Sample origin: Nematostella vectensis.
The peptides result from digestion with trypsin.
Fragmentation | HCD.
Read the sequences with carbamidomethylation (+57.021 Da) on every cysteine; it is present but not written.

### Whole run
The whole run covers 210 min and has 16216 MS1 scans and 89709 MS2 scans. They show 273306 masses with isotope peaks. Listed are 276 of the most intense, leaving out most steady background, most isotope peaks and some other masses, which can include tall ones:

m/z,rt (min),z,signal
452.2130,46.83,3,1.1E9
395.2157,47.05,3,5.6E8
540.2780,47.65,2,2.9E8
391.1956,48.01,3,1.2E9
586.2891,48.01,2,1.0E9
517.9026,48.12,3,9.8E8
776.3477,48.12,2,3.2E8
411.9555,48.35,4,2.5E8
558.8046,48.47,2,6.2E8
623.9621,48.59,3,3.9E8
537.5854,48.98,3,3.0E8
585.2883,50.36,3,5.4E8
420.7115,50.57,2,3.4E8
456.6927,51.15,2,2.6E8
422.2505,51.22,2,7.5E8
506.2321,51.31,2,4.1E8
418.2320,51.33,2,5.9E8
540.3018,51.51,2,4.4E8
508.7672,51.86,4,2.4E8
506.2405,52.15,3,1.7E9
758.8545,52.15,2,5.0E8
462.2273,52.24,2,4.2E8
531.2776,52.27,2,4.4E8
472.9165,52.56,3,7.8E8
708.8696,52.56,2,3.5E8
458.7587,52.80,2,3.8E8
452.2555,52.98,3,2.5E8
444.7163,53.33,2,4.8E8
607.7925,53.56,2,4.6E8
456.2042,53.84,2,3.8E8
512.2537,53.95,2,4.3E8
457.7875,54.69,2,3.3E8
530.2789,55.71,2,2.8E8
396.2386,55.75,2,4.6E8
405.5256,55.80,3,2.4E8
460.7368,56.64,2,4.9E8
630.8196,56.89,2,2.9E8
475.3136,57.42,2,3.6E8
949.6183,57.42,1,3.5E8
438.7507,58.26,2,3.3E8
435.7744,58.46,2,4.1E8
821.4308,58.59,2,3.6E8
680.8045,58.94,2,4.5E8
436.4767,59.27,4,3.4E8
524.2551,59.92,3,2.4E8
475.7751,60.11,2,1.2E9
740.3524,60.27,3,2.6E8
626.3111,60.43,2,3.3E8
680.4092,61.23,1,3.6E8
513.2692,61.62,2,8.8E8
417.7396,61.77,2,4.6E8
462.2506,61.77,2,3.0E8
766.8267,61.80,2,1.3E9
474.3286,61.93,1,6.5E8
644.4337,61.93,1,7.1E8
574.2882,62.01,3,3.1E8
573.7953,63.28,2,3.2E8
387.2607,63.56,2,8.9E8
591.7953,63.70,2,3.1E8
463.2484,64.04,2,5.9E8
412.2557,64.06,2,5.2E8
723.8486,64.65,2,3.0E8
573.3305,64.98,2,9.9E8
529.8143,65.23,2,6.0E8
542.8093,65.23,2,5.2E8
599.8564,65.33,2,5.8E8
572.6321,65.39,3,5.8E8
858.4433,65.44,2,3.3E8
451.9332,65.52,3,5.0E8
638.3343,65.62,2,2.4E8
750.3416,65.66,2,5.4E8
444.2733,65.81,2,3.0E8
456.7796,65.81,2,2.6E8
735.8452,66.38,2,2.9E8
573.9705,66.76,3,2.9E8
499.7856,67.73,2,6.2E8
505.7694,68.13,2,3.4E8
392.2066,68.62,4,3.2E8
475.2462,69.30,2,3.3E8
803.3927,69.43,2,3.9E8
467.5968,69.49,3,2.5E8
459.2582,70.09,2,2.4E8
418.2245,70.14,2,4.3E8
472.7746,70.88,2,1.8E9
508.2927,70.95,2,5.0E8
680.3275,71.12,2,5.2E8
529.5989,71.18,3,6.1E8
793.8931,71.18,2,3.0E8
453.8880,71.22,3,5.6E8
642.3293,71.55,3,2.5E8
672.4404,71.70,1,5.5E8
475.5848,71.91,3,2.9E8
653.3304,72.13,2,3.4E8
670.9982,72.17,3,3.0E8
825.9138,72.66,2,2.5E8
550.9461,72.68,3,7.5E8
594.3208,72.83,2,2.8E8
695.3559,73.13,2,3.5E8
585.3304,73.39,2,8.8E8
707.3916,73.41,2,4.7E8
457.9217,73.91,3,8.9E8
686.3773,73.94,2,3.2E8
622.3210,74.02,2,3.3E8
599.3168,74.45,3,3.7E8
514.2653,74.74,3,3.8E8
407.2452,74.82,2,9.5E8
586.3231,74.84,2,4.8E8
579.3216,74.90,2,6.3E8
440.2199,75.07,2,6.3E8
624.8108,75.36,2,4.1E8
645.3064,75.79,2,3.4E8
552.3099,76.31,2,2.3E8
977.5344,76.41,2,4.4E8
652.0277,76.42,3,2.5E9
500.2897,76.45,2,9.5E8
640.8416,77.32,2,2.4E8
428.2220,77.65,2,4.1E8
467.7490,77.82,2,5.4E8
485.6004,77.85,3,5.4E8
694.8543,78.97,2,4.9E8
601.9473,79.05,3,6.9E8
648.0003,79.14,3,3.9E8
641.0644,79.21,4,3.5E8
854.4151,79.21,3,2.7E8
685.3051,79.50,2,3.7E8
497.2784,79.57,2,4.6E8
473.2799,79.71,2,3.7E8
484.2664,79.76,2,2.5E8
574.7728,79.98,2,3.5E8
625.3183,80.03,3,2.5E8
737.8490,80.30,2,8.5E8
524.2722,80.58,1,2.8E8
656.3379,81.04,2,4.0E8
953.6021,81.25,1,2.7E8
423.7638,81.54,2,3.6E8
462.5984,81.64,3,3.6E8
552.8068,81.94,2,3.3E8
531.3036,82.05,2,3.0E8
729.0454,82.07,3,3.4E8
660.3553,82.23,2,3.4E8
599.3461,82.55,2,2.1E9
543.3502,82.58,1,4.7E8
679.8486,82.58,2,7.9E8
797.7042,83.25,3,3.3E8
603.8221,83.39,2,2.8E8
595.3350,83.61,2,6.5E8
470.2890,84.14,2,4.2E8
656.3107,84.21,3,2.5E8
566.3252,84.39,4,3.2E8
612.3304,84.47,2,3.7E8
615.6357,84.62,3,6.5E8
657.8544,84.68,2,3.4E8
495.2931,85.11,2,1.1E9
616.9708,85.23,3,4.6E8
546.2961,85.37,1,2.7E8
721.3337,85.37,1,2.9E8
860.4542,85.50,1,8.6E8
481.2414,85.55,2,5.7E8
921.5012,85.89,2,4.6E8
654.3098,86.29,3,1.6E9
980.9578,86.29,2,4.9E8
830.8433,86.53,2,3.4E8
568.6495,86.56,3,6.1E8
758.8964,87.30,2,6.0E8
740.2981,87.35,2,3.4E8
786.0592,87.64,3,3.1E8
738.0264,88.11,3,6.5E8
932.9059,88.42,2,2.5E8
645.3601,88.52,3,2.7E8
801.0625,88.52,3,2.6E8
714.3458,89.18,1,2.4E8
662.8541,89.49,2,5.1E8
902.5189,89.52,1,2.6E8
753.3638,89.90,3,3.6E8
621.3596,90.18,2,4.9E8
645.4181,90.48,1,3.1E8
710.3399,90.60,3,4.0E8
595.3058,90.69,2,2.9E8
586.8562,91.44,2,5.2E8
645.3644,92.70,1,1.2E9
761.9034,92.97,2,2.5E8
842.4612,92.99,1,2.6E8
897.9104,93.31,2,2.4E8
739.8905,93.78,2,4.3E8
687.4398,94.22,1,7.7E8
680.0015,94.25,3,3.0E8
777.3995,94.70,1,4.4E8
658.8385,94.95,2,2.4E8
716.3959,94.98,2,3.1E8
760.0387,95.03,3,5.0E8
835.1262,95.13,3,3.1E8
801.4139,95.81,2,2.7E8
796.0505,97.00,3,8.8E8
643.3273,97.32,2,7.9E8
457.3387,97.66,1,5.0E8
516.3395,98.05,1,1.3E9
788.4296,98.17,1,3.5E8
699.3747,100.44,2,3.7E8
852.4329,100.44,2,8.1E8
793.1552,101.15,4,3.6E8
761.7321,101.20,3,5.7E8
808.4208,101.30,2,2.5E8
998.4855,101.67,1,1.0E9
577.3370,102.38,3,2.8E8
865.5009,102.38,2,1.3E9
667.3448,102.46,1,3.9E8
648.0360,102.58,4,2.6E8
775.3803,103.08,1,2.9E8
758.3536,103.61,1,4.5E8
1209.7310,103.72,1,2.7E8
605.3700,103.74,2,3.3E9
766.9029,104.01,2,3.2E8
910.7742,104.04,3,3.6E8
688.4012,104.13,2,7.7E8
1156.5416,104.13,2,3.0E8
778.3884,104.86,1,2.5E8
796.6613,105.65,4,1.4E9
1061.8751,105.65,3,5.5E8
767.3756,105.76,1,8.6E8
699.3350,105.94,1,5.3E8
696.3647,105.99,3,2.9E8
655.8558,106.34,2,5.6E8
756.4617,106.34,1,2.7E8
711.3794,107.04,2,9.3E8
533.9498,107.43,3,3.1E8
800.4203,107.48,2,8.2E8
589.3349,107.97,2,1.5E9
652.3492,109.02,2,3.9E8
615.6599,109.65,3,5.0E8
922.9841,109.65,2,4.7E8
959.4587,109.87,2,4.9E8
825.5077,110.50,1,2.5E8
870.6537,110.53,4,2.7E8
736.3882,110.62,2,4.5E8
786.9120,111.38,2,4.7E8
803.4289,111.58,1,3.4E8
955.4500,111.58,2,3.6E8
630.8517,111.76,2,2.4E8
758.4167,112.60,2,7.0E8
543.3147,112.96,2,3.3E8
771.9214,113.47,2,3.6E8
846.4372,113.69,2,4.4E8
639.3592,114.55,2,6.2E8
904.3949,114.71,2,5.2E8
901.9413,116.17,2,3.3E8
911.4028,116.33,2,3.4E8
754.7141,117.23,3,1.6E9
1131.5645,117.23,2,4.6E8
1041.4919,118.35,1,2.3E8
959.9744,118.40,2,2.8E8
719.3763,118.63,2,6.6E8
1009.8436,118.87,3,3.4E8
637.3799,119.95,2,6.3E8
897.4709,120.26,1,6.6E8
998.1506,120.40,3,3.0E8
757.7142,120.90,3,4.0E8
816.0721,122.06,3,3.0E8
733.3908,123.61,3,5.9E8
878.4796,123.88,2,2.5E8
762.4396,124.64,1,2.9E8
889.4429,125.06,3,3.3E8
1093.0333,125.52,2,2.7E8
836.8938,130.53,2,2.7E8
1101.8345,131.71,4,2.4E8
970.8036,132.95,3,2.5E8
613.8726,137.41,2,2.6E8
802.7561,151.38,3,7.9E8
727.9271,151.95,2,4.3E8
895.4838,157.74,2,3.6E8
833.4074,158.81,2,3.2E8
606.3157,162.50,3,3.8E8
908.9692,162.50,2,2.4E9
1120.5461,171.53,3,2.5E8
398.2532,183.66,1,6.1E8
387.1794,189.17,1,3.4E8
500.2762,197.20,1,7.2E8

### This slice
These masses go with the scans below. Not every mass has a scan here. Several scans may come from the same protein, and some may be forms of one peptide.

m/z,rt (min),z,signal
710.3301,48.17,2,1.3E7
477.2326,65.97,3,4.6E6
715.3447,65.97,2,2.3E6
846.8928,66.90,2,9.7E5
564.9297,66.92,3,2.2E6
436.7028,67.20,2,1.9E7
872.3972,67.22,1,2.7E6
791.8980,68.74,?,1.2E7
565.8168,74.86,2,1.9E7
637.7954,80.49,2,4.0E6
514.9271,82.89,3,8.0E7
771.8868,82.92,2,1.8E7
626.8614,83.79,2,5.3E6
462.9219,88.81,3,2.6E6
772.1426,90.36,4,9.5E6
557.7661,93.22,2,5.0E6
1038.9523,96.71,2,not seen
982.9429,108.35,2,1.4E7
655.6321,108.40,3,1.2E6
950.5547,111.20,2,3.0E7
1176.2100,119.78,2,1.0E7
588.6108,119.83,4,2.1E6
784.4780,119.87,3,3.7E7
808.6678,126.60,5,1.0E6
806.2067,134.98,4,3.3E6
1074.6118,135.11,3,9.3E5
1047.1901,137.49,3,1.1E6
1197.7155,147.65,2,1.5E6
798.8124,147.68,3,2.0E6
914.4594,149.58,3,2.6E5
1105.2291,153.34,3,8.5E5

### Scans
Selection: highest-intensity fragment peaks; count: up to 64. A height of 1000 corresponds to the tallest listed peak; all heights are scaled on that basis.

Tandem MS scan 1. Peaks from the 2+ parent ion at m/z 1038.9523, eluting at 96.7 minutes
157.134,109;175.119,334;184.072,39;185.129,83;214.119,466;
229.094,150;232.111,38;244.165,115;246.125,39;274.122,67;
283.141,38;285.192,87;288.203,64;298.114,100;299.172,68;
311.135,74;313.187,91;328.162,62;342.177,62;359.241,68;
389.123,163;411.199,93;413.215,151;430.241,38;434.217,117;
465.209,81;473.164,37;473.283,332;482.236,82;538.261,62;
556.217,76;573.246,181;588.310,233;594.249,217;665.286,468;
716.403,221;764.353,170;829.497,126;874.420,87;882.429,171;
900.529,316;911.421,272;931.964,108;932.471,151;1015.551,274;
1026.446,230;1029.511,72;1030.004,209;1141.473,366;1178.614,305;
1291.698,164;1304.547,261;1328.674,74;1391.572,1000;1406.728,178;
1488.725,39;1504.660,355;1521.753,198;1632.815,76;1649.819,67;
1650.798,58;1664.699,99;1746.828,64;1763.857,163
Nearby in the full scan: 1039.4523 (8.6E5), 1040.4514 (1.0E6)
First choice: AINNCISYDDFVACCVR 99%
Protein: EF-hand domain-containing protein (NEMVEDRAFT_v1g81972, A7RI54)
Explained peaks: 175.119 -> y1; 434.217 -> y3; 594.249 -> y4; 665.286 -> y5; 764.353 -> y6; 911.421 -> y7; 1026.446 -> y8; 1141.473 -> y9; 1304.547 -> y10; 1391.572 -> y11; 1504.660 -> y12; 1664.699 -> y13; 185.129 -> b2; 299.172 -> b3; 413.215 -> b4; 573.246 -> b5; 556.217 -> b5-NH3; 157.134 -> a2; 229.094 -> int(NN); 246.125 -> int(CI-CO); 274.122 -> int(CI); 342.177 -> int(INN); 389.123 -> int(NNC)

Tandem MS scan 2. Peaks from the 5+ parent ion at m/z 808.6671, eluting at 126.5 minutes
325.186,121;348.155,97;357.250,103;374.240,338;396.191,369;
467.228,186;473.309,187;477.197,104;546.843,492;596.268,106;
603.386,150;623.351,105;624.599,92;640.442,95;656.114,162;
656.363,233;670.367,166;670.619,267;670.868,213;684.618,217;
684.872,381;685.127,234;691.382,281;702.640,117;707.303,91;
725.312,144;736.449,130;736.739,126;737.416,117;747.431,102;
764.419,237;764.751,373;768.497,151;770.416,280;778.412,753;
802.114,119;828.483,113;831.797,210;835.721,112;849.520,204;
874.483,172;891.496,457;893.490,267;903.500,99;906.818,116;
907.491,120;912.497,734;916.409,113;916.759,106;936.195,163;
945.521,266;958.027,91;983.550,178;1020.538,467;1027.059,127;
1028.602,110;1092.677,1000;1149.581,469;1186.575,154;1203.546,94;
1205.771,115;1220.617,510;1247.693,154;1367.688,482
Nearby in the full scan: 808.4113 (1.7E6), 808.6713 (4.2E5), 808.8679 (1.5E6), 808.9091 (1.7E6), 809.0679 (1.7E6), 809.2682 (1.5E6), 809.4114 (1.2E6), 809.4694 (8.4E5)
First choice: HLQLAVRNDEELNRLLHGVTIAQGGVLPNIQAVLLPK 90%
Protein: Histone H2A (NEMVEDRAFT_v1g6652, A7T1L1)
Explained peaks: 357.250 -> y3; 640.442 -> y6; 768.497 -> y7; 1092.677 -> y10; 546.843 -> y10++; 1205.771 -> y11; 603.386 -> y11++; 958.027 -> b16++; 736.739 -> b19+++; 770.416 -> b20+++; 831.797 -> b22+++; 874.483 -> b23+++; 893.490 -> b24+++; 912.497 -> b25+++; 945.521 -> b26+++; 325.186 -> int(LPN); 623.351 -> int(PNIQAV)
Probable co-eluting peptide: TFFAEEISSMVLNK (2+, m/z 808.40): 374.240 -> y3; 396.191 -> b3; 467.228 -> b4; 473.309 -> y4; 596.268 -> b5; 691.382 -> y6; 725.312 -> b6; 778.412 -> y7; 891.496 -> y8; 1020.538 -> y9; 1149.581 -> y10; 1220.617 -> y11; 1367.688 -> y12

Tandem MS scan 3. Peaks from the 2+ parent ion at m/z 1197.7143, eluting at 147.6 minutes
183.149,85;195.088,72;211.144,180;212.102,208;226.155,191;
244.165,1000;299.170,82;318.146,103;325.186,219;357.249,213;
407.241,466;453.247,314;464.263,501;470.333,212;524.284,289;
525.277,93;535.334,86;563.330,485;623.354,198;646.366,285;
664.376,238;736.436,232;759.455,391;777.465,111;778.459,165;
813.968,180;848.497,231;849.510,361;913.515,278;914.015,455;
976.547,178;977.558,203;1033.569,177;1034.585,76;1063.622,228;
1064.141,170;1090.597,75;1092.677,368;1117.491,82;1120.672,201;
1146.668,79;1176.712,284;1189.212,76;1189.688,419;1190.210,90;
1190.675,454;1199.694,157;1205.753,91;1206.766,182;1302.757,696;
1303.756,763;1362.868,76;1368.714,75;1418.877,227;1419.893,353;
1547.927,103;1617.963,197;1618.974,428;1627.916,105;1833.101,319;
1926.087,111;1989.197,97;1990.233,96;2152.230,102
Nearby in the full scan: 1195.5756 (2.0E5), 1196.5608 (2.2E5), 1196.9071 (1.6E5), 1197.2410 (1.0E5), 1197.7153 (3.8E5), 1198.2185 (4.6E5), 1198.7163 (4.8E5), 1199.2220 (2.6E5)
Relative to scan 2, this peptide measures about 1644.89 Da lighter. The peaks in common include scan 2's y3, y10 and y11.
First choice: (carb)-LLHGVTIAQGGVLPNIQAVLLPK 75%; anything else 25%
Protein: Histone H2A (NEMVEDRAFT_v1g6652, A7T1L1), if the peptide is right
Explained peaks: 244.165 -> y2; 357.249 -> y3; 470.333 -> y4; 1092.677 -> y10; 1205.753 -> y11; 1418.877 -> y14; 1617.963 -> y16; 407.241 -> b3; 464.263 -> b4; 563.330 -> b5; 664.376 -> b6; 777.465 -> b7; 848.497 -> b8; 976.547 -> b9; 1033.569 -> b10; 1090.597 -> b11; 1302.757 -> b13; 813.968 -> b16++; 913.515 -> b18++; 226.155 -> y2-H2O; 646.366 -> b6-H2O; 759.455 -> b7-H2O; 535.334 -> a5; 1189.212 -> precursor-NH3++; 183.149 -> int(LP-CO); 195.088 -> int(HG); 211.144 -> int(LP); 212.102 -> int(PN); 299.170 -> int(QAV); 325.186 -> int(LPN); 453.247 -> int(PNIQ); 524.284 -> int(PNIQA); 623.354 -> int(PNIQAV); 914.015 -> b18++ M+1; 977.558 -> b9 M+1; 1303.756 -> b13 M+1

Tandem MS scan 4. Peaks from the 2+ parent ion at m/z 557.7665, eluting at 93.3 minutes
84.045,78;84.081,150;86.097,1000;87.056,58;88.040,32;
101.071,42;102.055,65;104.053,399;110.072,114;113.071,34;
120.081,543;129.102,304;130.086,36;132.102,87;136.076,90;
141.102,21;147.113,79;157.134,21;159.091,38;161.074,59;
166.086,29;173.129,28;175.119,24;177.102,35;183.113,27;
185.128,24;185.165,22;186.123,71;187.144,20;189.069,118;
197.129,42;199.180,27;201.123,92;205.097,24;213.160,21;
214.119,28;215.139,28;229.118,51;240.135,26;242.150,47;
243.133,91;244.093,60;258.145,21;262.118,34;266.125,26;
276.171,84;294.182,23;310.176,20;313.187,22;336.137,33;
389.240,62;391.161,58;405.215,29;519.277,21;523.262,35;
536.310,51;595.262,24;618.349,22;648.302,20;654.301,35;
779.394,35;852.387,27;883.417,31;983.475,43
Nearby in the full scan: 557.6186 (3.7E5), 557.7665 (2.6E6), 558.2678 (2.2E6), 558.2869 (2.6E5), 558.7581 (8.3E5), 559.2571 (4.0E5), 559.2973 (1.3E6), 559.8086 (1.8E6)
First choice: MGFNEFKEL 75%; anything else 25%
Protein: EF-hand domain-containing protein (NEMVEDRAFT_v1g81972, A7RI54), if the peptide is right
Explained peaks: 132.102 -> y1; 389.240 -> y3; 536.310 -> y4; 779.394 -> y6; 983.475 -> y8; 189.069 -> b2; 336.137 -> b3; 243.133 -> y2-H2O; 519.277 -> y4-NH3; 161.074 -> a2; 177.102 -> int(GF-CO); 205.097 -> int(GF); 240.135 -> int(KE-H2O); 244.093 -> int(NE); 258.145 -> int(KE); 262.118 -> int(FN); 276.171 -> int(FK); 391.161 -> int(FNE); 405.215 -> int(EFK); 84.045 -> imm(E-H2O); 84.081 -> imm(K-NH3); 86.097 -> imm(L/I); 87.056 -> imm(N); 102.055 -> imm(E); 104.053 -> imm(M); 120.081 -> imm(F)

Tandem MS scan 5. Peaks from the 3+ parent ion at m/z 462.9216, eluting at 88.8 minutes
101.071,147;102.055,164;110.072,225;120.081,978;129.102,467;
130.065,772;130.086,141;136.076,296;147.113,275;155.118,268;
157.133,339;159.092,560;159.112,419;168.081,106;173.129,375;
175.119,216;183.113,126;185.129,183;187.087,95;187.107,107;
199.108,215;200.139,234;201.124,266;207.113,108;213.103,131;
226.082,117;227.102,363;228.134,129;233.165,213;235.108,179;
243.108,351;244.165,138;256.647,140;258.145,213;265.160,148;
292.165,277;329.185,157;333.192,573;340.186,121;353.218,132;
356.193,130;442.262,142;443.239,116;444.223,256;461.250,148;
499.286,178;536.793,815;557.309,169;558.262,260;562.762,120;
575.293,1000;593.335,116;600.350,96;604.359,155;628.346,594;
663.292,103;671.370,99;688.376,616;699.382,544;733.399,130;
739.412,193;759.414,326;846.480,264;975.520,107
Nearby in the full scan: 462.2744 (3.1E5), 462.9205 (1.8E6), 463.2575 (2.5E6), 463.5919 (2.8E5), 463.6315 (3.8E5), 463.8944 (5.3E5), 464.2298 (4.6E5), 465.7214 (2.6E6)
First choice: KELWAALNQWK 99%
Protein: EF-hand domain-containing protein (NEMVEDRAFT_v1g81972, A7RI54)
Explained peaks: 147.113 -> y1; 333.192 -> y2; 461.250 -> y3; 575.293 -> y4; 688.376 -> y5; 759.414 -> y6; 258.145 -> b2; 557.309 -> b4; 628.346 -> b5; 699.382 -> b6; 129.102 -> y1-H2O; 130.086 -> y1-NH3; 443.239 -> y3-H2O; 444.223 -> y3-NH3; 558.262 -> y4-NH3; 353.218 -> b3-H2O; 600.350 -> a5; 356.193 -> int(LNQ); 101.071 -> imm(Q); 102.055 -> imm(E); 159.092 -> imm(W)

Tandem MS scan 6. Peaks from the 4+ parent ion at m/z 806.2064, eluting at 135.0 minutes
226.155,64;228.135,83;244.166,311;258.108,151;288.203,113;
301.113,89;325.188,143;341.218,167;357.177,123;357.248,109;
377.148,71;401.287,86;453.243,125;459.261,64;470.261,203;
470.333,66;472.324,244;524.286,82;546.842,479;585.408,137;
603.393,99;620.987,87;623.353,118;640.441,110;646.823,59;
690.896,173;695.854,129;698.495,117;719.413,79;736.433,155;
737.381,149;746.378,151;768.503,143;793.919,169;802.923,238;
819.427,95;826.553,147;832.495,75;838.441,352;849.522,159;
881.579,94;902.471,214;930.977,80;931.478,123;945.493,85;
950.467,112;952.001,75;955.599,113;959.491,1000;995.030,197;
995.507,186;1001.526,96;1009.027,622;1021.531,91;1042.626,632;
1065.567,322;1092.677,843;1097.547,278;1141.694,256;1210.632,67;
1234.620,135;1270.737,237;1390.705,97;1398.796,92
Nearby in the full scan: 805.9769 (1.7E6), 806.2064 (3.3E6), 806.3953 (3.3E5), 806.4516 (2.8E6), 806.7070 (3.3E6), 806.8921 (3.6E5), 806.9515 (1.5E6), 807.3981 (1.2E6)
Relative to scan 2, the neutral mass is about 817.50 Da lighter. Recurring here: that scan's y3, y6, y7, y10 and y10++. Moved by the same mass, divided by the ion's charge: scan 2's b24+++ to 620.987 (b17+++ here).
First choice: NDEELNRLLHGVTIAQGGVLPNIQAVLLPK 99%
Protein: Histone H2A (NEMVEDRAFT_v1g6652, A7T1L1)
Explained peaks: 244.166 -> y2; 357.248 -> y3; 470.333 -> y4; 640.441 -> y6; 768.503 -> y7; 881.579 -> y8; 1092.677 -> y10; 546.842 -> y10++; 1097.547 -> b9; 1234.620 -> b10; 1390.705 -> b12; 695.854 -> b12++; 746.378 -> b13++; 802.923 -> b14++; 838.441 -> b15++; 902.471 -> b16++; 930.977 -> b17++; 620.987 -> b17+++; 959.491 -> b18++; 1009.027 -> b19++; 1065.567 -> b20++; 226.155 -> y2-H2O; 737.381 -> b13-H2O++; 793.919 -> b14-H2O++; 228.135 -> int(LN); 325.188 -> int(LPN); 357.177 -> int(ELN); 453.243 -> int(PNIQ); 524.286 -> int(PNIQA); 623.353 -> int(PNIQAV); 931.478 -> b17++ M+1
Probable co-eluting peptide: IVQEVSEQLIALLR (2+, m/z 805.98): 288.203 -> y2; 341.218 -> b3; 401.287 -> y3; 470.261 -> b4; 472.324 -> y4; 585.408 -> y5; 698.495 -> y6; 826.553 -> y7; 955.599 -> y8; 1042.626 -> y9; 1141.694 -> y10; 1270.737 -> y11; 1398.796 -> y12

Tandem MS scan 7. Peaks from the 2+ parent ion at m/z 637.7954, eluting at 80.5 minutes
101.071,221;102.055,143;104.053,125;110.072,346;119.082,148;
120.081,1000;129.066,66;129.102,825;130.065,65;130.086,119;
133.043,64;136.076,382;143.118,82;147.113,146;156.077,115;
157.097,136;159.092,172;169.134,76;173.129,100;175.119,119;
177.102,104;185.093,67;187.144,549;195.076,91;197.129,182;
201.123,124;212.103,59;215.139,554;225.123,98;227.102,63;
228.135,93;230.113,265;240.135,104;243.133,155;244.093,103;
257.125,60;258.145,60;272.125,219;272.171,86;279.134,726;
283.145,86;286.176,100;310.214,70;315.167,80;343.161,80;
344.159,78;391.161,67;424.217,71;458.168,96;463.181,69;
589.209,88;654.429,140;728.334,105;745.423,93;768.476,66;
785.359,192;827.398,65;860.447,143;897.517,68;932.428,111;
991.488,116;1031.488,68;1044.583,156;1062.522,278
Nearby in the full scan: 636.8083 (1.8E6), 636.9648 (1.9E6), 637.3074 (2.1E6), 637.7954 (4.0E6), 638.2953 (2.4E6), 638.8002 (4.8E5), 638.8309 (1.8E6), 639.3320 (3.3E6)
First choice: VGDAFGPTWSTH 95%
Protein: Alpha-mannosidase 2C1 (NEMVEDRAFT_v1g173865, A7SSJ0)
Explained peaks: 156.077 -> y1; 257.125 -> y2; 344.159 -> y3; 728.334 -> y6; 785.359 -> y7; 932.428 -> y8; 157.097 -> b2; 272.125 -> b3; 343.161 -> b4; 129.102 -> a2; 315.167 -> a4; 244.093 -> int(GDA); 391.161 -> int(GDAF); 110.072 -> imm(H); 120.081 -> imm(F); 159.092 -> imm(W)

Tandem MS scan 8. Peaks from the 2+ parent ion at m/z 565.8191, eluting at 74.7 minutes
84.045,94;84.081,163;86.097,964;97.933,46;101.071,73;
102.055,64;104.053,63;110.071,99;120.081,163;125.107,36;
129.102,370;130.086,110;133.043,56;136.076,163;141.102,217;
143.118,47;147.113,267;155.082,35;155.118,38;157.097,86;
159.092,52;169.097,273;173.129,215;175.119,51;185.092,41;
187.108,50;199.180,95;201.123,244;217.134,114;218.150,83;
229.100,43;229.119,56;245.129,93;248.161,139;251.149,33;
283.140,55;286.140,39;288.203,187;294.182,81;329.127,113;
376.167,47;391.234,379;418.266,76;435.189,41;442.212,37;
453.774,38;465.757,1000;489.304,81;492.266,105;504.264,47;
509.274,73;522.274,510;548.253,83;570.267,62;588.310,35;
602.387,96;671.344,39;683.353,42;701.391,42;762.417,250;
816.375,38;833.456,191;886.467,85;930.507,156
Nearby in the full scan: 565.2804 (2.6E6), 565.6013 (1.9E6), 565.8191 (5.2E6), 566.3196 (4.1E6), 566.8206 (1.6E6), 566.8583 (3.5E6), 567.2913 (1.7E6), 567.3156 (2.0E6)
First choice: LSPACLAGITK 90%
Protein: EF-hand domain-containing protein (NEMVEDRAFT_v1g81972, A7RI54)
Explained peaks: 147.113 -> y1; 248.161 -> y2; 418.266 -> y4; 489.304 -> y5; 602.387 -> y6; 762.417 -> y7; 833.456 -> y8; 930.507 -> y9; 465.757 -> y9++; 509.274 -> y10++; 201.123 -> b2; 129.102 -> y1-H2O; 130.086 -> y1-NH3; 173.129 -> a2; 141.102 -> int(PA-CO); 157.097 -> int(SP-CO); 169.097 -> int(PA); 185.092 -> int(SP); 329.127 -> int(PAC); 442.212 -> int(PACL); 570.267 -> int(PACLAG); 84.081 -> imm(K-NH3); 86.097 -> imm(L/I); 133.043 -> imm(C(cam))

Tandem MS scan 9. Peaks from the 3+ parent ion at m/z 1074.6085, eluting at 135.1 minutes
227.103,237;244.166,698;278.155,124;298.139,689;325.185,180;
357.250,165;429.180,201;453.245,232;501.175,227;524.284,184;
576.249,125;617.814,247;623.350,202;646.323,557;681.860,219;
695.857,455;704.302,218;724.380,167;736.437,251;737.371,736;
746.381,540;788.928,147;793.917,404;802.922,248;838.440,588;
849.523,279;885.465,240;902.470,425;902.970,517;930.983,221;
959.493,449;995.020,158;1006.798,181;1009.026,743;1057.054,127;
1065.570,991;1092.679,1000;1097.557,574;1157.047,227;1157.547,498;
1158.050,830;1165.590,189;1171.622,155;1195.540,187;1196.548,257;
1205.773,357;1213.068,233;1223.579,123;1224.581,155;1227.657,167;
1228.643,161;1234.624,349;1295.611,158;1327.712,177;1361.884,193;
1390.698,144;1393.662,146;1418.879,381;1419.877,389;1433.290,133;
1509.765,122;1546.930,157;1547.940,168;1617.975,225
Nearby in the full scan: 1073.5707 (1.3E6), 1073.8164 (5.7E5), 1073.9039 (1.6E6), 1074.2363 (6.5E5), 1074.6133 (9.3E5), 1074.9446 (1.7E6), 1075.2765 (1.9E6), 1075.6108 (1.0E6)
The same neutral mass as scan 6, in a different charge state and at about the same time. Shared peaks include that scan's b16++, b17++, b18++, b19++, b20++, y2, y3 and y10.
First choice: NDEELNRLLHGVTIAQGGVLPNIQAVLLPK 99%
Protein: Histone H2A (NEMVEDRAFT_v1g6652, A7T1L1)
Explained peaks: 244.166 -> y2; 357.250 -> y3; 1092.679 -> y10; 1418.879 -> y14; 1546.930 -> y15; 1617.975 -> y16; 1097.557 -> b9; 1234.624 -> b10; 617.814 -> b10++; 646.323 -> b11++; 1390.698 -> b12; 695.857 -> b12++; 746.381 -> b13++; 802.922 -> b14++; 838.440 -> b15++; 902.470 -> b16++; 930.983 -> b17++; 959.493 -> b18++; 1009.026 -> b19++; 1065.570 -> b20++; 1227.657 -> b23++; 1433.290 -> b27++; 737.371 -> b13-H2O++; 793.917 -> b14-H2O++; 1057.054 -> b20-NH3++; 325.185 -> int(LPN); 453.245 -> int(PNIQ); 524.284 -> int(PNIQA); 623.350 -> int(PNIQAV); 902.970 -> b16++ M+1; 1419.877 -> y14 M+1; 1547.940 -> y15 M+1

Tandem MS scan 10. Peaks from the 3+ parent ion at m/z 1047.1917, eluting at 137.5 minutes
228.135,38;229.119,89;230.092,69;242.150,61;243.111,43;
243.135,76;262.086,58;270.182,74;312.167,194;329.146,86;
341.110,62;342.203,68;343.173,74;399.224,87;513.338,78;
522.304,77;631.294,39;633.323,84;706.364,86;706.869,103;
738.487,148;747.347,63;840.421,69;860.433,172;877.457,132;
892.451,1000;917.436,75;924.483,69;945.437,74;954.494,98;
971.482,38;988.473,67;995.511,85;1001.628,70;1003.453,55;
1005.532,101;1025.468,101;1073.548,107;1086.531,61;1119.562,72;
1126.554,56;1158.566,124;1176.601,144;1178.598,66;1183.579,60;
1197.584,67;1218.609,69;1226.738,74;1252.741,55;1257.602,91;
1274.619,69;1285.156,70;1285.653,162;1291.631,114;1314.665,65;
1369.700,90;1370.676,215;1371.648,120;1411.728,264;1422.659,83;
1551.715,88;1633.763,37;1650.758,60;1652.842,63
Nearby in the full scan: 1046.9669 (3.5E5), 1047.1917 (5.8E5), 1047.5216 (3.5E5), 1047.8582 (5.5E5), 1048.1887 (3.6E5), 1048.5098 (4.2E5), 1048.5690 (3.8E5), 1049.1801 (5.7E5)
First choice: FVANGQFIPVGATWVEMDGNIPSGESFIR as its M+1 isotope 85%; anything else 15%
Protein: Alpha-mannosidase 2C1 (NEMVEDRAFT_v1g173865, A7SSJ0)
Explained peaks: 522.304 -> y4; 892.451 -> y8; 1005.532 -> y9; 1119.562 -> y10; 1176.601 -> y11; 1291.631 -> y12; 1422.659 -> y13; 1551.715 -> y14; 1650.758 -> y15; 877.457 -> b8; 1274.619 -> y12-NH3; 1633.763 -> y15-NH3; 747.347 -> b7-NH3; 860.433 -> b8-NH3; 1285.653 -> b13-NH3; 228.135 -> int(VGA); 243.111 -> int(ANG)

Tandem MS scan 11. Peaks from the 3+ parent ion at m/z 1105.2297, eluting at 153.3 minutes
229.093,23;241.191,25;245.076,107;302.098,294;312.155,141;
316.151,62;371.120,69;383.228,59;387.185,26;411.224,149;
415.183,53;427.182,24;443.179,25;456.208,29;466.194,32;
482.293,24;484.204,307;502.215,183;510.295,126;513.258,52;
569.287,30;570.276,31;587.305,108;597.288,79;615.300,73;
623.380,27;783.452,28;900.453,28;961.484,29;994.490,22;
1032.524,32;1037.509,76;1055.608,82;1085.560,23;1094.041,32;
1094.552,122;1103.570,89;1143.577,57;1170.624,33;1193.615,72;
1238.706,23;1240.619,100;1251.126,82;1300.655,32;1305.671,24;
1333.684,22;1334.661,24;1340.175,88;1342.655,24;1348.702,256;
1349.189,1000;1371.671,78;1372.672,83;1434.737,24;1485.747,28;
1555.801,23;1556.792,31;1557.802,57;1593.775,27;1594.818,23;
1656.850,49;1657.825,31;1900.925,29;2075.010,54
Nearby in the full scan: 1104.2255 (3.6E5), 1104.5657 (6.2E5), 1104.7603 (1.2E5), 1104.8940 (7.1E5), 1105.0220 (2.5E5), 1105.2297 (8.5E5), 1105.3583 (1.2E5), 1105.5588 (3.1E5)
First choice: SIDEGIPVDVVLSSGWTALMHAANSGNTELVK as its M+3 isotope 90%
Protein: Ankyrin repeat, SAM and basic leucine zipper domain-containing protein 1 (NEMVEDRAFT_v1g199674, A7RNE2)
Explained peaks: 961.484 -> y9; 1032.524 -> y10; 1103.570 -> y11; 1240.619 -> y12; 1371.671 -> y13; 1555.801 -> y15; 1656.850 -> y16; 1037.509 -> y20++; 1094.041 -> y21++; 1143.577 -> y22++; 1348.702 -> y26++; 316.151 -> b3; 502.215 -> b5; 615.300 -> b6; 1085.560 -> y11-H2O; 1340.175 -> y26-NH3++; 427.182 -> b4-H2O; 484.204 -> b5-H2O; 597.288 -> b6-H2O; 587.305 -> a6; 302.098 -> int(DEG); 312.155 -> int(PVD); 411.224 -> int(PVDV); 415.183 -> int(IDEG); 510.295 -> int(PVDVV); 623.380 -> int(PVDVVL); 1094.552 -> y21++ M+1; 1372.672 -> y13 M+1; 1556.792 -> y15 M+1; 1557.802 -> y15 M+2

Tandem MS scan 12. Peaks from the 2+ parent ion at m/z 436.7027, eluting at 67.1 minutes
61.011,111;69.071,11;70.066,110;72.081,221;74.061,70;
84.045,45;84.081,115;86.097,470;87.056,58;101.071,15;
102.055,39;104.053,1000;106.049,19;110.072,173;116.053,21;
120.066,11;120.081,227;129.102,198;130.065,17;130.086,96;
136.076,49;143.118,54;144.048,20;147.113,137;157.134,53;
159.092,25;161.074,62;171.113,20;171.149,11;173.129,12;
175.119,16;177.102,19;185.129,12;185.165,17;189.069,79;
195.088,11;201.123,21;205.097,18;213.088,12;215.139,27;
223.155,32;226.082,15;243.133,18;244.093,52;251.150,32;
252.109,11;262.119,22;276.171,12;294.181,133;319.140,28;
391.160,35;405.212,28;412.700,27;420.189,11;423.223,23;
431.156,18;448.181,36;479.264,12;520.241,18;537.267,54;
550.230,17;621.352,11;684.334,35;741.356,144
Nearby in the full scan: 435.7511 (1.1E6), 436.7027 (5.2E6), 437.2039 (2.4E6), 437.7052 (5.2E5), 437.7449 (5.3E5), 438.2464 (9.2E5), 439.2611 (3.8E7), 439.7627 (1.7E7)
First choice: MGFNEFK 99%
Protein: EF-hand domain-containing protein (NEMVEDRAFT_v1g81972, A7RI54)
Explained peaks: 147.113 -> y1; 294.181 -> y2; 423.223 -> y3; 537.267 -> y4; 684.334 -> y5; 741.356 -> y6; 189.069 -> b2; 129.102 -> y1-H2O; 130.086 -> y1-NH3; 276.171 -> y2-H2O; 405.212 -> y3-H2O; 520.241 -> y4-NH3; 161.074 -> a2; 177.102 -> int(GF-CO); 205.097 -> int(GF); 226.082 -> int(NE-H2O); 244.093 -> int(NE); 262.119 -> int(FN); 319.140 -> int(GFN); 391.160 -> int(FNE); 448.181 -> int(GFNE); 84.045 -> imm(E-H2O); 84.081 -> imm(K-NH3); 87.056 -> imm(N); 102.055 -> imm(E); 104.053 -> imm(M); 120.081 -> imm(F)

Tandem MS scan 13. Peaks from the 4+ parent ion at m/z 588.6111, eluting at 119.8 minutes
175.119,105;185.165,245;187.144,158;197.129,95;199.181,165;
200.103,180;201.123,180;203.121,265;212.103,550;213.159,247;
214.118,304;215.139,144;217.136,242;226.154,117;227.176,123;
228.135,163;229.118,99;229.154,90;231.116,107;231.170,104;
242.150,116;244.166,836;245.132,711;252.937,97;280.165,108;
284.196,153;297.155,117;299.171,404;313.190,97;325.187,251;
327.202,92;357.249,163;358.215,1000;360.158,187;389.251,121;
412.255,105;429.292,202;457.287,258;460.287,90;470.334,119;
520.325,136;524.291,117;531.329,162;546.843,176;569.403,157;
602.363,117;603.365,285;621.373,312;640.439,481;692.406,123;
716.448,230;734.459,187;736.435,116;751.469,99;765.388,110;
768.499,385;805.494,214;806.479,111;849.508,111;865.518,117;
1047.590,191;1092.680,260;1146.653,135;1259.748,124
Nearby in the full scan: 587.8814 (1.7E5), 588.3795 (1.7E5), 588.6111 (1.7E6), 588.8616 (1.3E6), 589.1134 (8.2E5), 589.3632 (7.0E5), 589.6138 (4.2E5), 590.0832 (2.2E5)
Compared with scan 6, the neutral mass is about 870.38 Da lighter. The peaks in common include that scan's y2, y3, y4, y6, y7, y10 and y10++. Shifted by that mass: that scan's b12 to 520.325 (b5 here).
First choice: LLHGVTIAQGGVLPNIQAVLLPK 99%
Protein: Histone H2A (NEMVEDRAFT_v1g6652, A7T1L1)
Explained peaks: 244.166 -> y2; 357.249 -> y3; 470.334 -> y4; 569.403 -> y5; 640.439 -> y6; 768.499 -> y7; 1092.680 -> y10; 546.843 -> y10++; 227.176 -> b2; 520.325 -> b5; 621.373 -> b6; 734.459 -> b7; 805.494 -> b8; 1047.590 -> b11; 1146.653 -> b12; 1259.748 -> b13; 226.154 -> y2-H2O; 751.469 -> y7-NH3; 603.365 -> b6-H2O; 716.448 -> b7-H2O; 199.181 -> a2; 214.118 -> int(GGV); 284.196 -> int(AVL); 299.171 -> int(QAV); 325.187 -> int(LPN); 327.202 -> int(GGVL); 412.255 -> int(IQAV)

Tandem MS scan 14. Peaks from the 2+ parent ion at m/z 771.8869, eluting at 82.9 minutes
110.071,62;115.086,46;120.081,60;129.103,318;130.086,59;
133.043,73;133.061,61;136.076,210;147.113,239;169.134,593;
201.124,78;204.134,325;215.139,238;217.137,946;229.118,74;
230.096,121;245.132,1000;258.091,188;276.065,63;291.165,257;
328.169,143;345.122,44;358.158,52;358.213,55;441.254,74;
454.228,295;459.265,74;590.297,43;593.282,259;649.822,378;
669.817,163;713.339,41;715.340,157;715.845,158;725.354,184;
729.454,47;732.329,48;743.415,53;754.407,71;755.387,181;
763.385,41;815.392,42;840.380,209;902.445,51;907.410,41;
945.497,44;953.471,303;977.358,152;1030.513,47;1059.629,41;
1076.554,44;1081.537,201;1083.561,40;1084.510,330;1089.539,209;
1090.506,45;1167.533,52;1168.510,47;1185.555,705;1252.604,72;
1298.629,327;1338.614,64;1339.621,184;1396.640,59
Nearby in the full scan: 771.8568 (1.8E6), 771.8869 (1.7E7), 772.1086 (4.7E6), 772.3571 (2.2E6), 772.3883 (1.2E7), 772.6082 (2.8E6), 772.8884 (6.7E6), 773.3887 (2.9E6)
First choice: LMITMLDRDYSGK 99%
Protein: EF-hand domain-containing protein (NEMVEDRAFT_v1g81972, A7RI54)
Explained peaks: 147.113 -> y1; 204.134 -> y2; 291.165 -> y3; 454.228 -> y4; 725.354 -> y6; 840.380 -> y7; 953.471 -> y8; 1084.510 -> y9; 1185.555 -> y10; 593.282 -> y10++; 1298.629 -> y11; 649.822 -> y11++; 715.340 -> y12++; 245.132 -> b2; 358.213 -> b3; 459.265 -> b4; 590.297 -> b5; 1089.539 -> b9; 1252.604 -> b10; 1339.621 -> b11; 1396.640 -> b12; 129.103 -> y1-H2O; 130.086 -> y1-NH3; 1167.533 -> y10-H2O; 1168.510 -> y10-NH3; 441.254 -> b4-H2O; 217.137 -> a2; 201.124 -> int(LD-CO); 215.139 -> int(IT); 229.118 -> int(LD); 136.076 -> imm(Y); 715.845 -> y12++ M+1

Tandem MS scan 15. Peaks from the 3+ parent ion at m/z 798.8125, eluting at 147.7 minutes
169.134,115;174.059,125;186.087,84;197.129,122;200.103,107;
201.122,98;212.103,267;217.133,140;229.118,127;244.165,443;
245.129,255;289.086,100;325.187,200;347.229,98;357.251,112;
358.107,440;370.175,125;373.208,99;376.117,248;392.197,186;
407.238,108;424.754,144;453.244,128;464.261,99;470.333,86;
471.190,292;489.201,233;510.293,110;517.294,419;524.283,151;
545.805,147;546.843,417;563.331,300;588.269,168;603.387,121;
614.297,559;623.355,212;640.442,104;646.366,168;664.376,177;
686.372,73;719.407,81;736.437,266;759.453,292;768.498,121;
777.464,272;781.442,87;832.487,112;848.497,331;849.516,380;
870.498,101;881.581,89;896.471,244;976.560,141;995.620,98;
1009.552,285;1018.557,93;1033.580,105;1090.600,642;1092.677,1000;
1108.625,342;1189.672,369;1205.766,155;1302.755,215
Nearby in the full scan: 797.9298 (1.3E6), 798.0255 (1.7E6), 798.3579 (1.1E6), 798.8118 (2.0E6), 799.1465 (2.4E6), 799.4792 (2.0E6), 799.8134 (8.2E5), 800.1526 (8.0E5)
Relative to scan 13, this peptide measures about 43.00 Da heavier. Shared peaks include scan 13's y2, y3, y4, y6, y7, y10 and y10++. Shifted by that mass: scan 13's b5 to 563.331, b6 to 664.376, b7 to 777.464, b8 to 848.497, b11 to 1090.600.
First choice: (carb)-LLHGVTIAQGGVLPNIQAVLLPK 75%; anything else 25%
Protein: Histone H2A (NEMVEDRAFT_v1g6652, A7T1L1), if the peptide is right
Explained peaks: 244.165 -> y2; 357.251 -> y3; 470.333 -> y4; 640.442 -> y6; 768.498 -> y7; 881.581 -> y8; 995.620 -> y9; 1092.677 -> y10; 546.843 -> y10++; 1205.766 -> y11; 603.387 -> y11++; 407.238 -> b3; 464.261 -> b4; 563.331 -> b5; 664.376 -> b6; 777.464 -> b7; 848.497 -> b8; 424.754 -> b8++; 976.560 -> b9; 1033.580 -> b10; 517.294 -> b10++; 1090.600 -> b11; 545.805 -> b11++; 1189.672 -> b12; 1302.755 -> b13; 646.366 -> b6-H2O; 759.453 -> b7-H2O; 186.087 -> int(QG); 200.103 -> int(AQ); 201.122 -> int(VT); 212.103 -> int(PN); 325.187 -> int(LPN); 453.244 -> int(PNIQ); 524.283 -> int(PNIQA); 623.355 -> int(PNIQAV)

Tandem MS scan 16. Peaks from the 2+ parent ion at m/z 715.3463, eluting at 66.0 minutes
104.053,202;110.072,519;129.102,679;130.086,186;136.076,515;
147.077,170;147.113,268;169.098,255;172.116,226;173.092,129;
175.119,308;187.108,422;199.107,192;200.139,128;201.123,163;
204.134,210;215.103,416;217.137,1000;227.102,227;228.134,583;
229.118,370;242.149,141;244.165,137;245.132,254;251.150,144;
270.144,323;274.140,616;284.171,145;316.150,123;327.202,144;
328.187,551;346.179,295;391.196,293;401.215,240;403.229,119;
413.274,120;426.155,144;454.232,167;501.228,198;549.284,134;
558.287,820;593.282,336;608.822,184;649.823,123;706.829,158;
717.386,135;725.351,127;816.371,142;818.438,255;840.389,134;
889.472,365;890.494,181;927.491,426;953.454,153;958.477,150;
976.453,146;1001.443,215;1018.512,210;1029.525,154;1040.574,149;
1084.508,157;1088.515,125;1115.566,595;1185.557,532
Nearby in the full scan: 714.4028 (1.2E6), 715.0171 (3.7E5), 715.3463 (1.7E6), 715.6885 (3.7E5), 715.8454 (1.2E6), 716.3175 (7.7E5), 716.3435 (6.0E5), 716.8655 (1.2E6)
Compared with scan 14, the neutral mass is about 113.08 Da lighter. Recurring here: that scan's y2, y4, y6, y7, y9, y10, y10++ and y11++. Shifted by that mass: that scan's b3 to 245.132 (b2 here), b4 to 346.179 (b3 here), b9 to 976.453 (b8 here).
First choice: MITMLDRDYSGK 99%
Protein: EF-hand domain-containing protein (NEMVEDRAFT_v1g81972, A7RI54)
Explained peaks: 147.113 -> y1; 204.134 -> y2; 454.232 -> y4; 725.351 -> y6; 840.389 -> y7; 1084.508 -> y9; 1185.557 -> y10; 593.282 -> y10++; 649.823 -> y11++; 245.132 -> b2; 346.179 -> b3; 976.453 -> b8; 129.102 -> y1-H2O; 130.086 -> y1-NH3; 187.108 -> y2-NH3; 274.140 -> y3-NH3; 217.137 -> a2; 706.829 -> precursor-NH3++; 104.053 -> imm(M); 136.076 -> imm(Y)

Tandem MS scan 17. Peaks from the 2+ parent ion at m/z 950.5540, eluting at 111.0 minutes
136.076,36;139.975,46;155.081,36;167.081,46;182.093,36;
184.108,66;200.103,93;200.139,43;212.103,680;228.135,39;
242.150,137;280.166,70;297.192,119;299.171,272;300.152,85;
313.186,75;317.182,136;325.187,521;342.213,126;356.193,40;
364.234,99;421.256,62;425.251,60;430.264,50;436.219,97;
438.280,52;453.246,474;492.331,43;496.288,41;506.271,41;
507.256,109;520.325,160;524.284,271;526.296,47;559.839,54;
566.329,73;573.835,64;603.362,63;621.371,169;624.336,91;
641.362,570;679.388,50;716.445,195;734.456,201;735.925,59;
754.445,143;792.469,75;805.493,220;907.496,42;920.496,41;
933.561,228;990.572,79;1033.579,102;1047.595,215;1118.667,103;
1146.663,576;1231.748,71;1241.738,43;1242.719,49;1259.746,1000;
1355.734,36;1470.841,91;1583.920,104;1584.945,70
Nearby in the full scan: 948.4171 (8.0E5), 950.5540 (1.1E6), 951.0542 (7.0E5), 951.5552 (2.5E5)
Relative to scan 13, the neutral mass is about 451.32 Da lighter. Shared peaks include that scan's b5, b6, b7, b8, b11, b12 and b13. Moved by the same mass: that scan's y7 to 317.182 (y3 here), y10 to 641.362 (y6 here).
First choice: LLHGVTIAQGGVLPNIQAV 99%
Protein: Histone H2A (NEMVEDRAFT_v1g6652, A7T1L1)
Explained peaks: 317.182 -> y3; 430.264 -> y4; 641.362 -> y6; 754.445 -> y7; 364.234 -> b3; 421.256 -> b4; 520.325 -> b5; 621.371 -> b6; 734.456 -> b7; 805.493 -> b8; 990.572 -> b10; 1047.595 -> b11; 1146.663 -> b12; 573.835 -> b12++; 1259.746 -> b13; 1470.841 -> b15; 735.925 -> b15++; 1583.920 -> b16; 792.469 -> b16++; 299.171 -> y3-H2O; 300.152 -> y3-NH3; 624.336 -> y6-NH3; 603.362 -> b6-H2O; 716.445 -> b7-H2O; 1241.738 -> b13-H2O; 1242.719 -> b13-NH3; 492.331 -> a5; 1118.667 -> a12; 1231.748 -> a13; 184.108 -> int(PN-CO); 200.103 -> int(AQ); 200.139 -> int(NI-CO); 212.103 -> int(PN); 228.135 -> int(NI); 242.150 -> int(IQ); 313.186 -> int(IAQ); 325.187 -> int(LPN); 356.193 -> int(NIQ); 453.246 -> int(PNIQ); 524.284 -> int(PNIQA)

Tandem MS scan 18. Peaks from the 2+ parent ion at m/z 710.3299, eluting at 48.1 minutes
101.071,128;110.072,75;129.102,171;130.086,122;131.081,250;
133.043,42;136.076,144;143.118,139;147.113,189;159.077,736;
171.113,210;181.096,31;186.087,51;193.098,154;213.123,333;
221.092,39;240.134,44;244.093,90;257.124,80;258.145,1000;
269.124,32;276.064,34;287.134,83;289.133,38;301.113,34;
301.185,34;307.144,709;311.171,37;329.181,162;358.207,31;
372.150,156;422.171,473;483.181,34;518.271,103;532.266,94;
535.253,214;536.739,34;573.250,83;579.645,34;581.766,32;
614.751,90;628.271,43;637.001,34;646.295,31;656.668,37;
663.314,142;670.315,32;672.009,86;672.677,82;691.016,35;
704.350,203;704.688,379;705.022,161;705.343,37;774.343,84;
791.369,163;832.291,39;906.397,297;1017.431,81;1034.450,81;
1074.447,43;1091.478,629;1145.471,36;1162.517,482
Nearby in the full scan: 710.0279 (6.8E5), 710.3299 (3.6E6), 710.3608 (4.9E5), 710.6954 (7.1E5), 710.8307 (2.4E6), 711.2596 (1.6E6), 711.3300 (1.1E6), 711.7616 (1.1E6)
First choice: SAVAGQDQQIDCK 99%
Protein: EF-hand domain-containing protein (NEMVEDRAFT_v1g81972, A7RI54)
Explained peaks: 147.113 -> y1; 307.144 -> y2; 422.171 -> y3; 535.253 -> y4; 663.314 -> y5; 791.369 -> y6; 906.397 -> y7; 1034.450 -> y8; 1091.478 -> y9; 1162.517 -> y10; 581.766 -> y10++; 159.077 -> b2; 258.145 -> b3; 329.181 -> b4; 129.102 -> y1-H2O; 130.086 -> y1-NH3; 289.133 -> y2-H2O; 774.343 -> y6-NH3; 1017.431 -> y8-NH3; 1074.447 -> y9-NH3; 573.250 -> y10-NH3++; 240.134 -> b3-H2O; 311.171 -> b4-H2O; 131.081 -> a2; 301.185 -> a4; 143.118 -> int(AV-CO); 171.113 -> int(AV); 186.087 -> int(GQ); 244.093 -> int(QD); 257.124 -> int(QQ); 276.064 -> int(DC); 301.113 -> int(GQD); 372.150 -> int(QDQ); 101.071 -> imm(Q); 133.043 -> imm(C(cam))

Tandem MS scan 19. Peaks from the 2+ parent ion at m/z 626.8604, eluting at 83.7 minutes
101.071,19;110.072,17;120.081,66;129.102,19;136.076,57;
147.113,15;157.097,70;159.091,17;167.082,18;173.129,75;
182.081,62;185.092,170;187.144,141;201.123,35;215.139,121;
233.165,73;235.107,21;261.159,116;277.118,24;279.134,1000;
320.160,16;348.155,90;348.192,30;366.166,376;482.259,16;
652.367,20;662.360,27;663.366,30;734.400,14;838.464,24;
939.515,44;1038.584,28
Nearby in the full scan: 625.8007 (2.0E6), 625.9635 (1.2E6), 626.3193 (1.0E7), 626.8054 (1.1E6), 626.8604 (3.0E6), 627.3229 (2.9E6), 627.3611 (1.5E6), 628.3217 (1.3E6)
First choice: TLVTSVAVSTFK 95%
Protein: Large ribosomal subunit protein eL31 (NEMVEDRAFT_v1g235042, A7S786)
Explained peaks: 147.113 -> y1; 482.259 -> y4; 652.367 -> y6; 838.464 -> y8; 939.515 -> y9; 1038.584 -> y10; 215.139 -> b2; 129.102 -> y1-H2O; 187.144 -> a2; 120.081 -> imm(F)

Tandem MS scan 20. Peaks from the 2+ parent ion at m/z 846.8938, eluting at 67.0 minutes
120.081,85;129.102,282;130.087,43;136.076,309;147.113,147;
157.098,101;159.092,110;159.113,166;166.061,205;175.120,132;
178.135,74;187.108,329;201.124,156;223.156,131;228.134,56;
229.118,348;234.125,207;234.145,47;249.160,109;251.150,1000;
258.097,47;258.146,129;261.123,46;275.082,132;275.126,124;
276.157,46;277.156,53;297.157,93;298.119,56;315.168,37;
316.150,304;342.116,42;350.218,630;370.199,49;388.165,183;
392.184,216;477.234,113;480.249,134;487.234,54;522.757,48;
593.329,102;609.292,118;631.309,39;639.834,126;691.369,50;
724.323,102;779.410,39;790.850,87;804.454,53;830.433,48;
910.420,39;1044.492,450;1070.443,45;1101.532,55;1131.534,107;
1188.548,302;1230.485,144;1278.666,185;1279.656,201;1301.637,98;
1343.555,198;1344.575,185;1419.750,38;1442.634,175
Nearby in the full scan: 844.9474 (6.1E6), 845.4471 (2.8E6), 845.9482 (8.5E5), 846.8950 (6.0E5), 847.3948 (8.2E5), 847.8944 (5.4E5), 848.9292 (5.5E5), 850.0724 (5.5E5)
First choice: LHVICCSVDEGFEK 99%
Protein: Alpha-mannosidase 2C1 (NEMVEDRAFT_v1g173865, A7SSJ0)
Explained peaks: 147.113 -> y1; 276.157 -> y2; 480.249 -> y4; 609.292 -> y5; 724.323 -> y6; 910.420 -> y8; 1070.443 -> y9; 1230.485 -> y10; 1343.555 -> y11; 1442.634 -> y12; 251.150 -> b2; 350.218 -> b3; 129.102 -> y1-H2O; 130.087 -> y1-NH3; 258.146 -> y2-H2O; 223.156 -> a2; 120.081 -> imm(F)

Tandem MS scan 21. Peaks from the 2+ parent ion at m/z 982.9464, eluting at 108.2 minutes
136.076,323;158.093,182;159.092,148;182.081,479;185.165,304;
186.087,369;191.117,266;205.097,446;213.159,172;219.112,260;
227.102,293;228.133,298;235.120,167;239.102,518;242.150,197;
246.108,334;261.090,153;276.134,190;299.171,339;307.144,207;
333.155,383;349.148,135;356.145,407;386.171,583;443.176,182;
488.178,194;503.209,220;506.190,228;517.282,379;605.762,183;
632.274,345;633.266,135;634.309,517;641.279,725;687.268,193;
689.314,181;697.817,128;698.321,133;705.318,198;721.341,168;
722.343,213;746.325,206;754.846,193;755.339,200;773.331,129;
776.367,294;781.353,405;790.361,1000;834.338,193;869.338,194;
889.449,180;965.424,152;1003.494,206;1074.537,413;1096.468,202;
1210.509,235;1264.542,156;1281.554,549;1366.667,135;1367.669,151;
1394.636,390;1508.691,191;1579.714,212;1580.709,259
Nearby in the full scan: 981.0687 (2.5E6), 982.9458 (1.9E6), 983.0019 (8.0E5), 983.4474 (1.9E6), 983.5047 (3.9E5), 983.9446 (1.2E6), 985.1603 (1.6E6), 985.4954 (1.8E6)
First choice: SGTMEPHELNNALNAFGY 99%
Protein: EF-hand domain-containing protein (NEMVEDRAFT_v1g81972, A7RI54)
Explained peaks: 182.081 -> y1; 239.102 -> y2; 386.171 -> y3; 246.108 -> b3; 506.190 -> b5; 869.338 -> b8; 1096.468 -> b10; 1210.509 -> b11; 605.762 -> b11++; 1281.554 -> b12; 641.279 -> b12++; 1394.636 -> b13; 697.817 -> b13++; 1508.691 -> b14; 754.846 -> b14++; 1579.714 -> b15; 790.361 -> b15++; 721.341 -> y13-H2O++; 488.178 -> b5-H2O; 632.274 -> b12-H2O++; 689.314 -> b13-NH3++; 746.325 -> b14-NH3++; 781.353 -> b15-H2O++; 158.093 -> int(NA-CO); 186.087 -> int(NA); 191.117 -> int(AF-CO); 205.097 -> int(FG); 219.112 -> int(AF); 227.102 -> int(EP); 228.133 -> int(LN); 235.120 -> int(PH); 261.090 -> int(ME); 276.134 -> int(AFG); 299.171 -> int(NAL); 333.155 -> int(NAF); 136.076 -> imm(Y); 698.321 -> b13++ M+1; 1580.709 -> b15 M+1

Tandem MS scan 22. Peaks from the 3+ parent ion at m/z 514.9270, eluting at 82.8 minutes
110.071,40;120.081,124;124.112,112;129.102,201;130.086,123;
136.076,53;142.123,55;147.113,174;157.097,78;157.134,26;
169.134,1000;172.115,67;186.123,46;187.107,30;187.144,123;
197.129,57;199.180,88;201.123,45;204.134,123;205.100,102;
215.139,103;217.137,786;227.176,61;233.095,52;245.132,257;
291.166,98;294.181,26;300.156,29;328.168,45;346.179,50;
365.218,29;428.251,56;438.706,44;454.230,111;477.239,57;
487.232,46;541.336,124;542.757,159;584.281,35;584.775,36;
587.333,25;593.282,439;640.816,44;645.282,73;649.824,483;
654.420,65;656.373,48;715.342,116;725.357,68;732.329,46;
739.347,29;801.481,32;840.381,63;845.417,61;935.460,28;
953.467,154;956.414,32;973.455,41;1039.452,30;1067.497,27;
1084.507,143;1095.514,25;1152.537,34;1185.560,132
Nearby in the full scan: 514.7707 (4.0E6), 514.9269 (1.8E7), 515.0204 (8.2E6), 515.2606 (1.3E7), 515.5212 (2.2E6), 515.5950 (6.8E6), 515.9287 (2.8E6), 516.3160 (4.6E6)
The same neutral mass as scan 14, at another charge and at about the same time. Recurring here: scan 14's y6, y7, y8, y9, y10, y10++, y11++ and y12++.
First choice: LMITMLDRDYSGK 99%
Protein: EF-hand domain-containing protein (NEMVEDRAFT_v1g81972, A7RI54)
Explained peaks: 147.113 -> y1; 204.134 -> y2; 291.166 -> y3; 454.230 -> y4; 725.357 -> y6; 840.381 -> y7; 953.467 -> y8; 477.239 -> y8++; 1084.507 -> y9; 542.757 -> y9++; 1185.560 -> y10; 593.282 -> y10++; 649.824 -> y11++; 715.342 -> y12++; 245.132 -> b2; 129.102 -> y1-H2O; 130.086 -> y1-NH3; 186.123 -> y2-H2O; 187.107 -> y2-NH3; 935.460 -> y8-H2O; 584.281 -> y10-H2O++; 640.816 -> y11-H2O++; 217.137 -> a2; 187.144 -> int(IT-CO); 197.129 -> int(IT-H2O); 205.100 -> int(TM-CO); 215.139 -> int(IT); 233.095 -> int(TM); 328.168 -> int(MIT-H2O); 346.179 -> int(MIT); 136.076 -> imm(Y)

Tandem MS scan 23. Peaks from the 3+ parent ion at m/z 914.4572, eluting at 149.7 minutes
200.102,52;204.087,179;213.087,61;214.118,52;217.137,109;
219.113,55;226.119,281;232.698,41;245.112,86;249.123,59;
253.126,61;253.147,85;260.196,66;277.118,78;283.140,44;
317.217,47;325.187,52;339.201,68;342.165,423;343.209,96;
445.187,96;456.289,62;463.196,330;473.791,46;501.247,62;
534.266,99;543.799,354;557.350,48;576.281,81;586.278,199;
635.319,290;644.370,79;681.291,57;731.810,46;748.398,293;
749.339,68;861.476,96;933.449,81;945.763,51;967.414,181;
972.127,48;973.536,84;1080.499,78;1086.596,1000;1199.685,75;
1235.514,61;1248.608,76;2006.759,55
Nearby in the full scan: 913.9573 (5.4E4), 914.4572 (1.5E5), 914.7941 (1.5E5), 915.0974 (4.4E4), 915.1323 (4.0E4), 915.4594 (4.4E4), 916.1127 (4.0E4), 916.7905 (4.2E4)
First choice: EFWLPDTFGYSAQLPQIITGCGIK 90%
Protein: Alpha-mannosidase 2C1 (NEMVEDRAFT_v1g173865, A7SSJ0)
Explained peaks: 260.196 -> y2; 317.217 -> y3; 534.266 -> y5; 635.319 -> y6; 748.398 -> y7; 861.476 -> y8; 1086.596 -> y10; 543.799 -> y10++; 1199.685 -> y11; 277.118 -> b2; 463.196 -> b3; 576.281 -> b4; 445.187 -> b3-H2O; 249.123 -> a2; 200.102 -> int(AQ); 213.087 -> int(PD); 226.119 -> int(PQ); 339.201 -> int(QLP)

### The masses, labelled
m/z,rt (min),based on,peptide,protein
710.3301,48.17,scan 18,SAVAGQDQQIDCK,EF-hand domain-containing protein (A7RI54)
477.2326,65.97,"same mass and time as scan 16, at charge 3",MITMLDRDYSGK,EF-hand domain-containing protein (A7RI54)
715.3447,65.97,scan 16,MITMLDRDYSGK,EF-hand domain-containing protein (A7RI54)
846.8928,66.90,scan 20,LHVICCSVDEGFEK,Alpha-mannosidase 2C1 (A7SSJ0)
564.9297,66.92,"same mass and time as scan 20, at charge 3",LHVICCSVDEGFEK,Alpha-mannosidase 2C1 (A7SSJ0)
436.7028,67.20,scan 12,MGFNEFK,EF-hand domain-containing protein (A7RI54)
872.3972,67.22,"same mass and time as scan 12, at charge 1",MGFNEFK,EF-hand domain-containing protein (A7RI54)
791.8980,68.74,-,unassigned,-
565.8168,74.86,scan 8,LSPACLAGITK,EF-hand domain-containing protein (A7RI54)
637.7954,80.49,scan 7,VGDAFGPTWSTH,Alpha-mannosidase 2C1 (A7SSJ0)
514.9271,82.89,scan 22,LMITMLDRDYSGK,EF-hand domain-containing protein (A7RI54)
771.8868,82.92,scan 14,LMITMLDRDYSGK,EF-hand domain-containing protein (A7RI54)
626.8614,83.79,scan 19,TLVTSVAVSTFK,Large ribosomal subunit protein eL31 (A7S786)
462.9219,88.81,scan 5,KELWAALNQWK,EF-hand domain-containing protein (A7RI54)
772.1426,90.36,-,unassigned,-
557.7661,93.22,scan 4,MGFNEFKEL (uncertain),"EF-hand domain-containing protein (A7RI54), if the peptide is right"
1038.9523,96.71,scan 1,AINNCISYDDFVACCVR,EF-hand domain-containing protein (A7RI54)
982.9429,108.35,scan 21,SGTMEPHELNNALNAFGY,EF-hand domain-containing protein (A7RI54)
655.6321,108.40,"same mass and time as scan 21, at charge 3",SGTMEPHELNNALNAFGY,EF-hand domain-containing protein (A7RI54)
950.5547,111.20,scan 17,LLHGVTIAQGGVLPNIQAV,Histone H2A (A7T1L1)
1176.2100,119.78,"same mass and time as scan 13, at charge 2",LLHGVTIAQGGVLPNIQAVLLPK,Histone H2A (A7T1L1)
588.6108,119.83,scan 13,LLHGVTIAQGGVLPNIQAVLLPK,Histone H2A (A7T1L1)
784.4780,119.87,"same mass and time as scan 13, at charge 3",LLHGVTIAQGGVLPNIQAVLLPK,Histone H2A (A7T1L1)
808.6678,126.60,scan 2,HLQLAVRNDEELNRLLHGVTIAQGGVLPNIQAVLLPK,Histone H2A (A7T1L1)
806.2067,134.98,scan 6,NDEELNRLLHGVTIAQGGVLPNIQAVLLPK,Histone H2A (A7T1L1)
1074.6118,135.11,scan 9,NDEELNRLLHGVTIAQGGVLPNIQAVLLPK,Histone H2A (A7T1L1)
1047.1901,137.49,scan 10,FVANGQFIPVGATWVEMDGNIPSGESFIR as its M+1 isotope,Alpha-mannosidase 2C1 (A7SSJ0)
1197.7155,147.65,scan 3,(carb)-LLHGVTIAQGGVLPNIQAVLLPK (uncertain),"Histone H2A (A7T1L1), if the peptide is right"
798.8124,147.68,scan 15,(carb)-LLHGVTIAQGGVLPNIQAVLLPK (uncertain),"Histone H2A (A7T1L1), if the peptide is right"
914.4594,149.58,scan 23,EFWLPDTFGYSAQLPQIITGCGIK,Alpha-mannosidase 2C1 (A7SSJ0)
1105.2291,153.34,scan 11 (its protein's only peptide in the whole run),SIDEGIPVDVVLSSGWTALMHAANSGNTELVK as its M+3 isotope,"Ankyrin repeat, SAM and basic leucine zipper domain-containing protein 1 (A7RNE2) (rests on one peptide)"

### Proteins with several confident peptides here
- Scans 1, 5, 8, 12, 14, 16, 18, 21 and 22: 8 peptides of EF-hand domain-containing protein (NEMVEDRAFT_v1g81972, A7RI54). These scans cover residues 9-21, 46-75, 86-103, 105-115 and 118-134 of its 161 residues. Scan 4 may belong here too.
- Scans 2, 6, 9, 13 and 17: 4 peptides of Histone H2A (NEMVEDRAFT_v1g6652, A7T1L1). These scans cover residues 75-111 of its 116 residues. Scans 3 and 15 may belong here too.
- Scans 7, 10, 20 and 23: 4 peptides of Alpha-mannosidase 2C1 (NEMVEDRAFT_v1g173865, A7SSJ0). These scans cover residues 70-81, 323-351, 370-393 and 923-936 of its 1025 residues.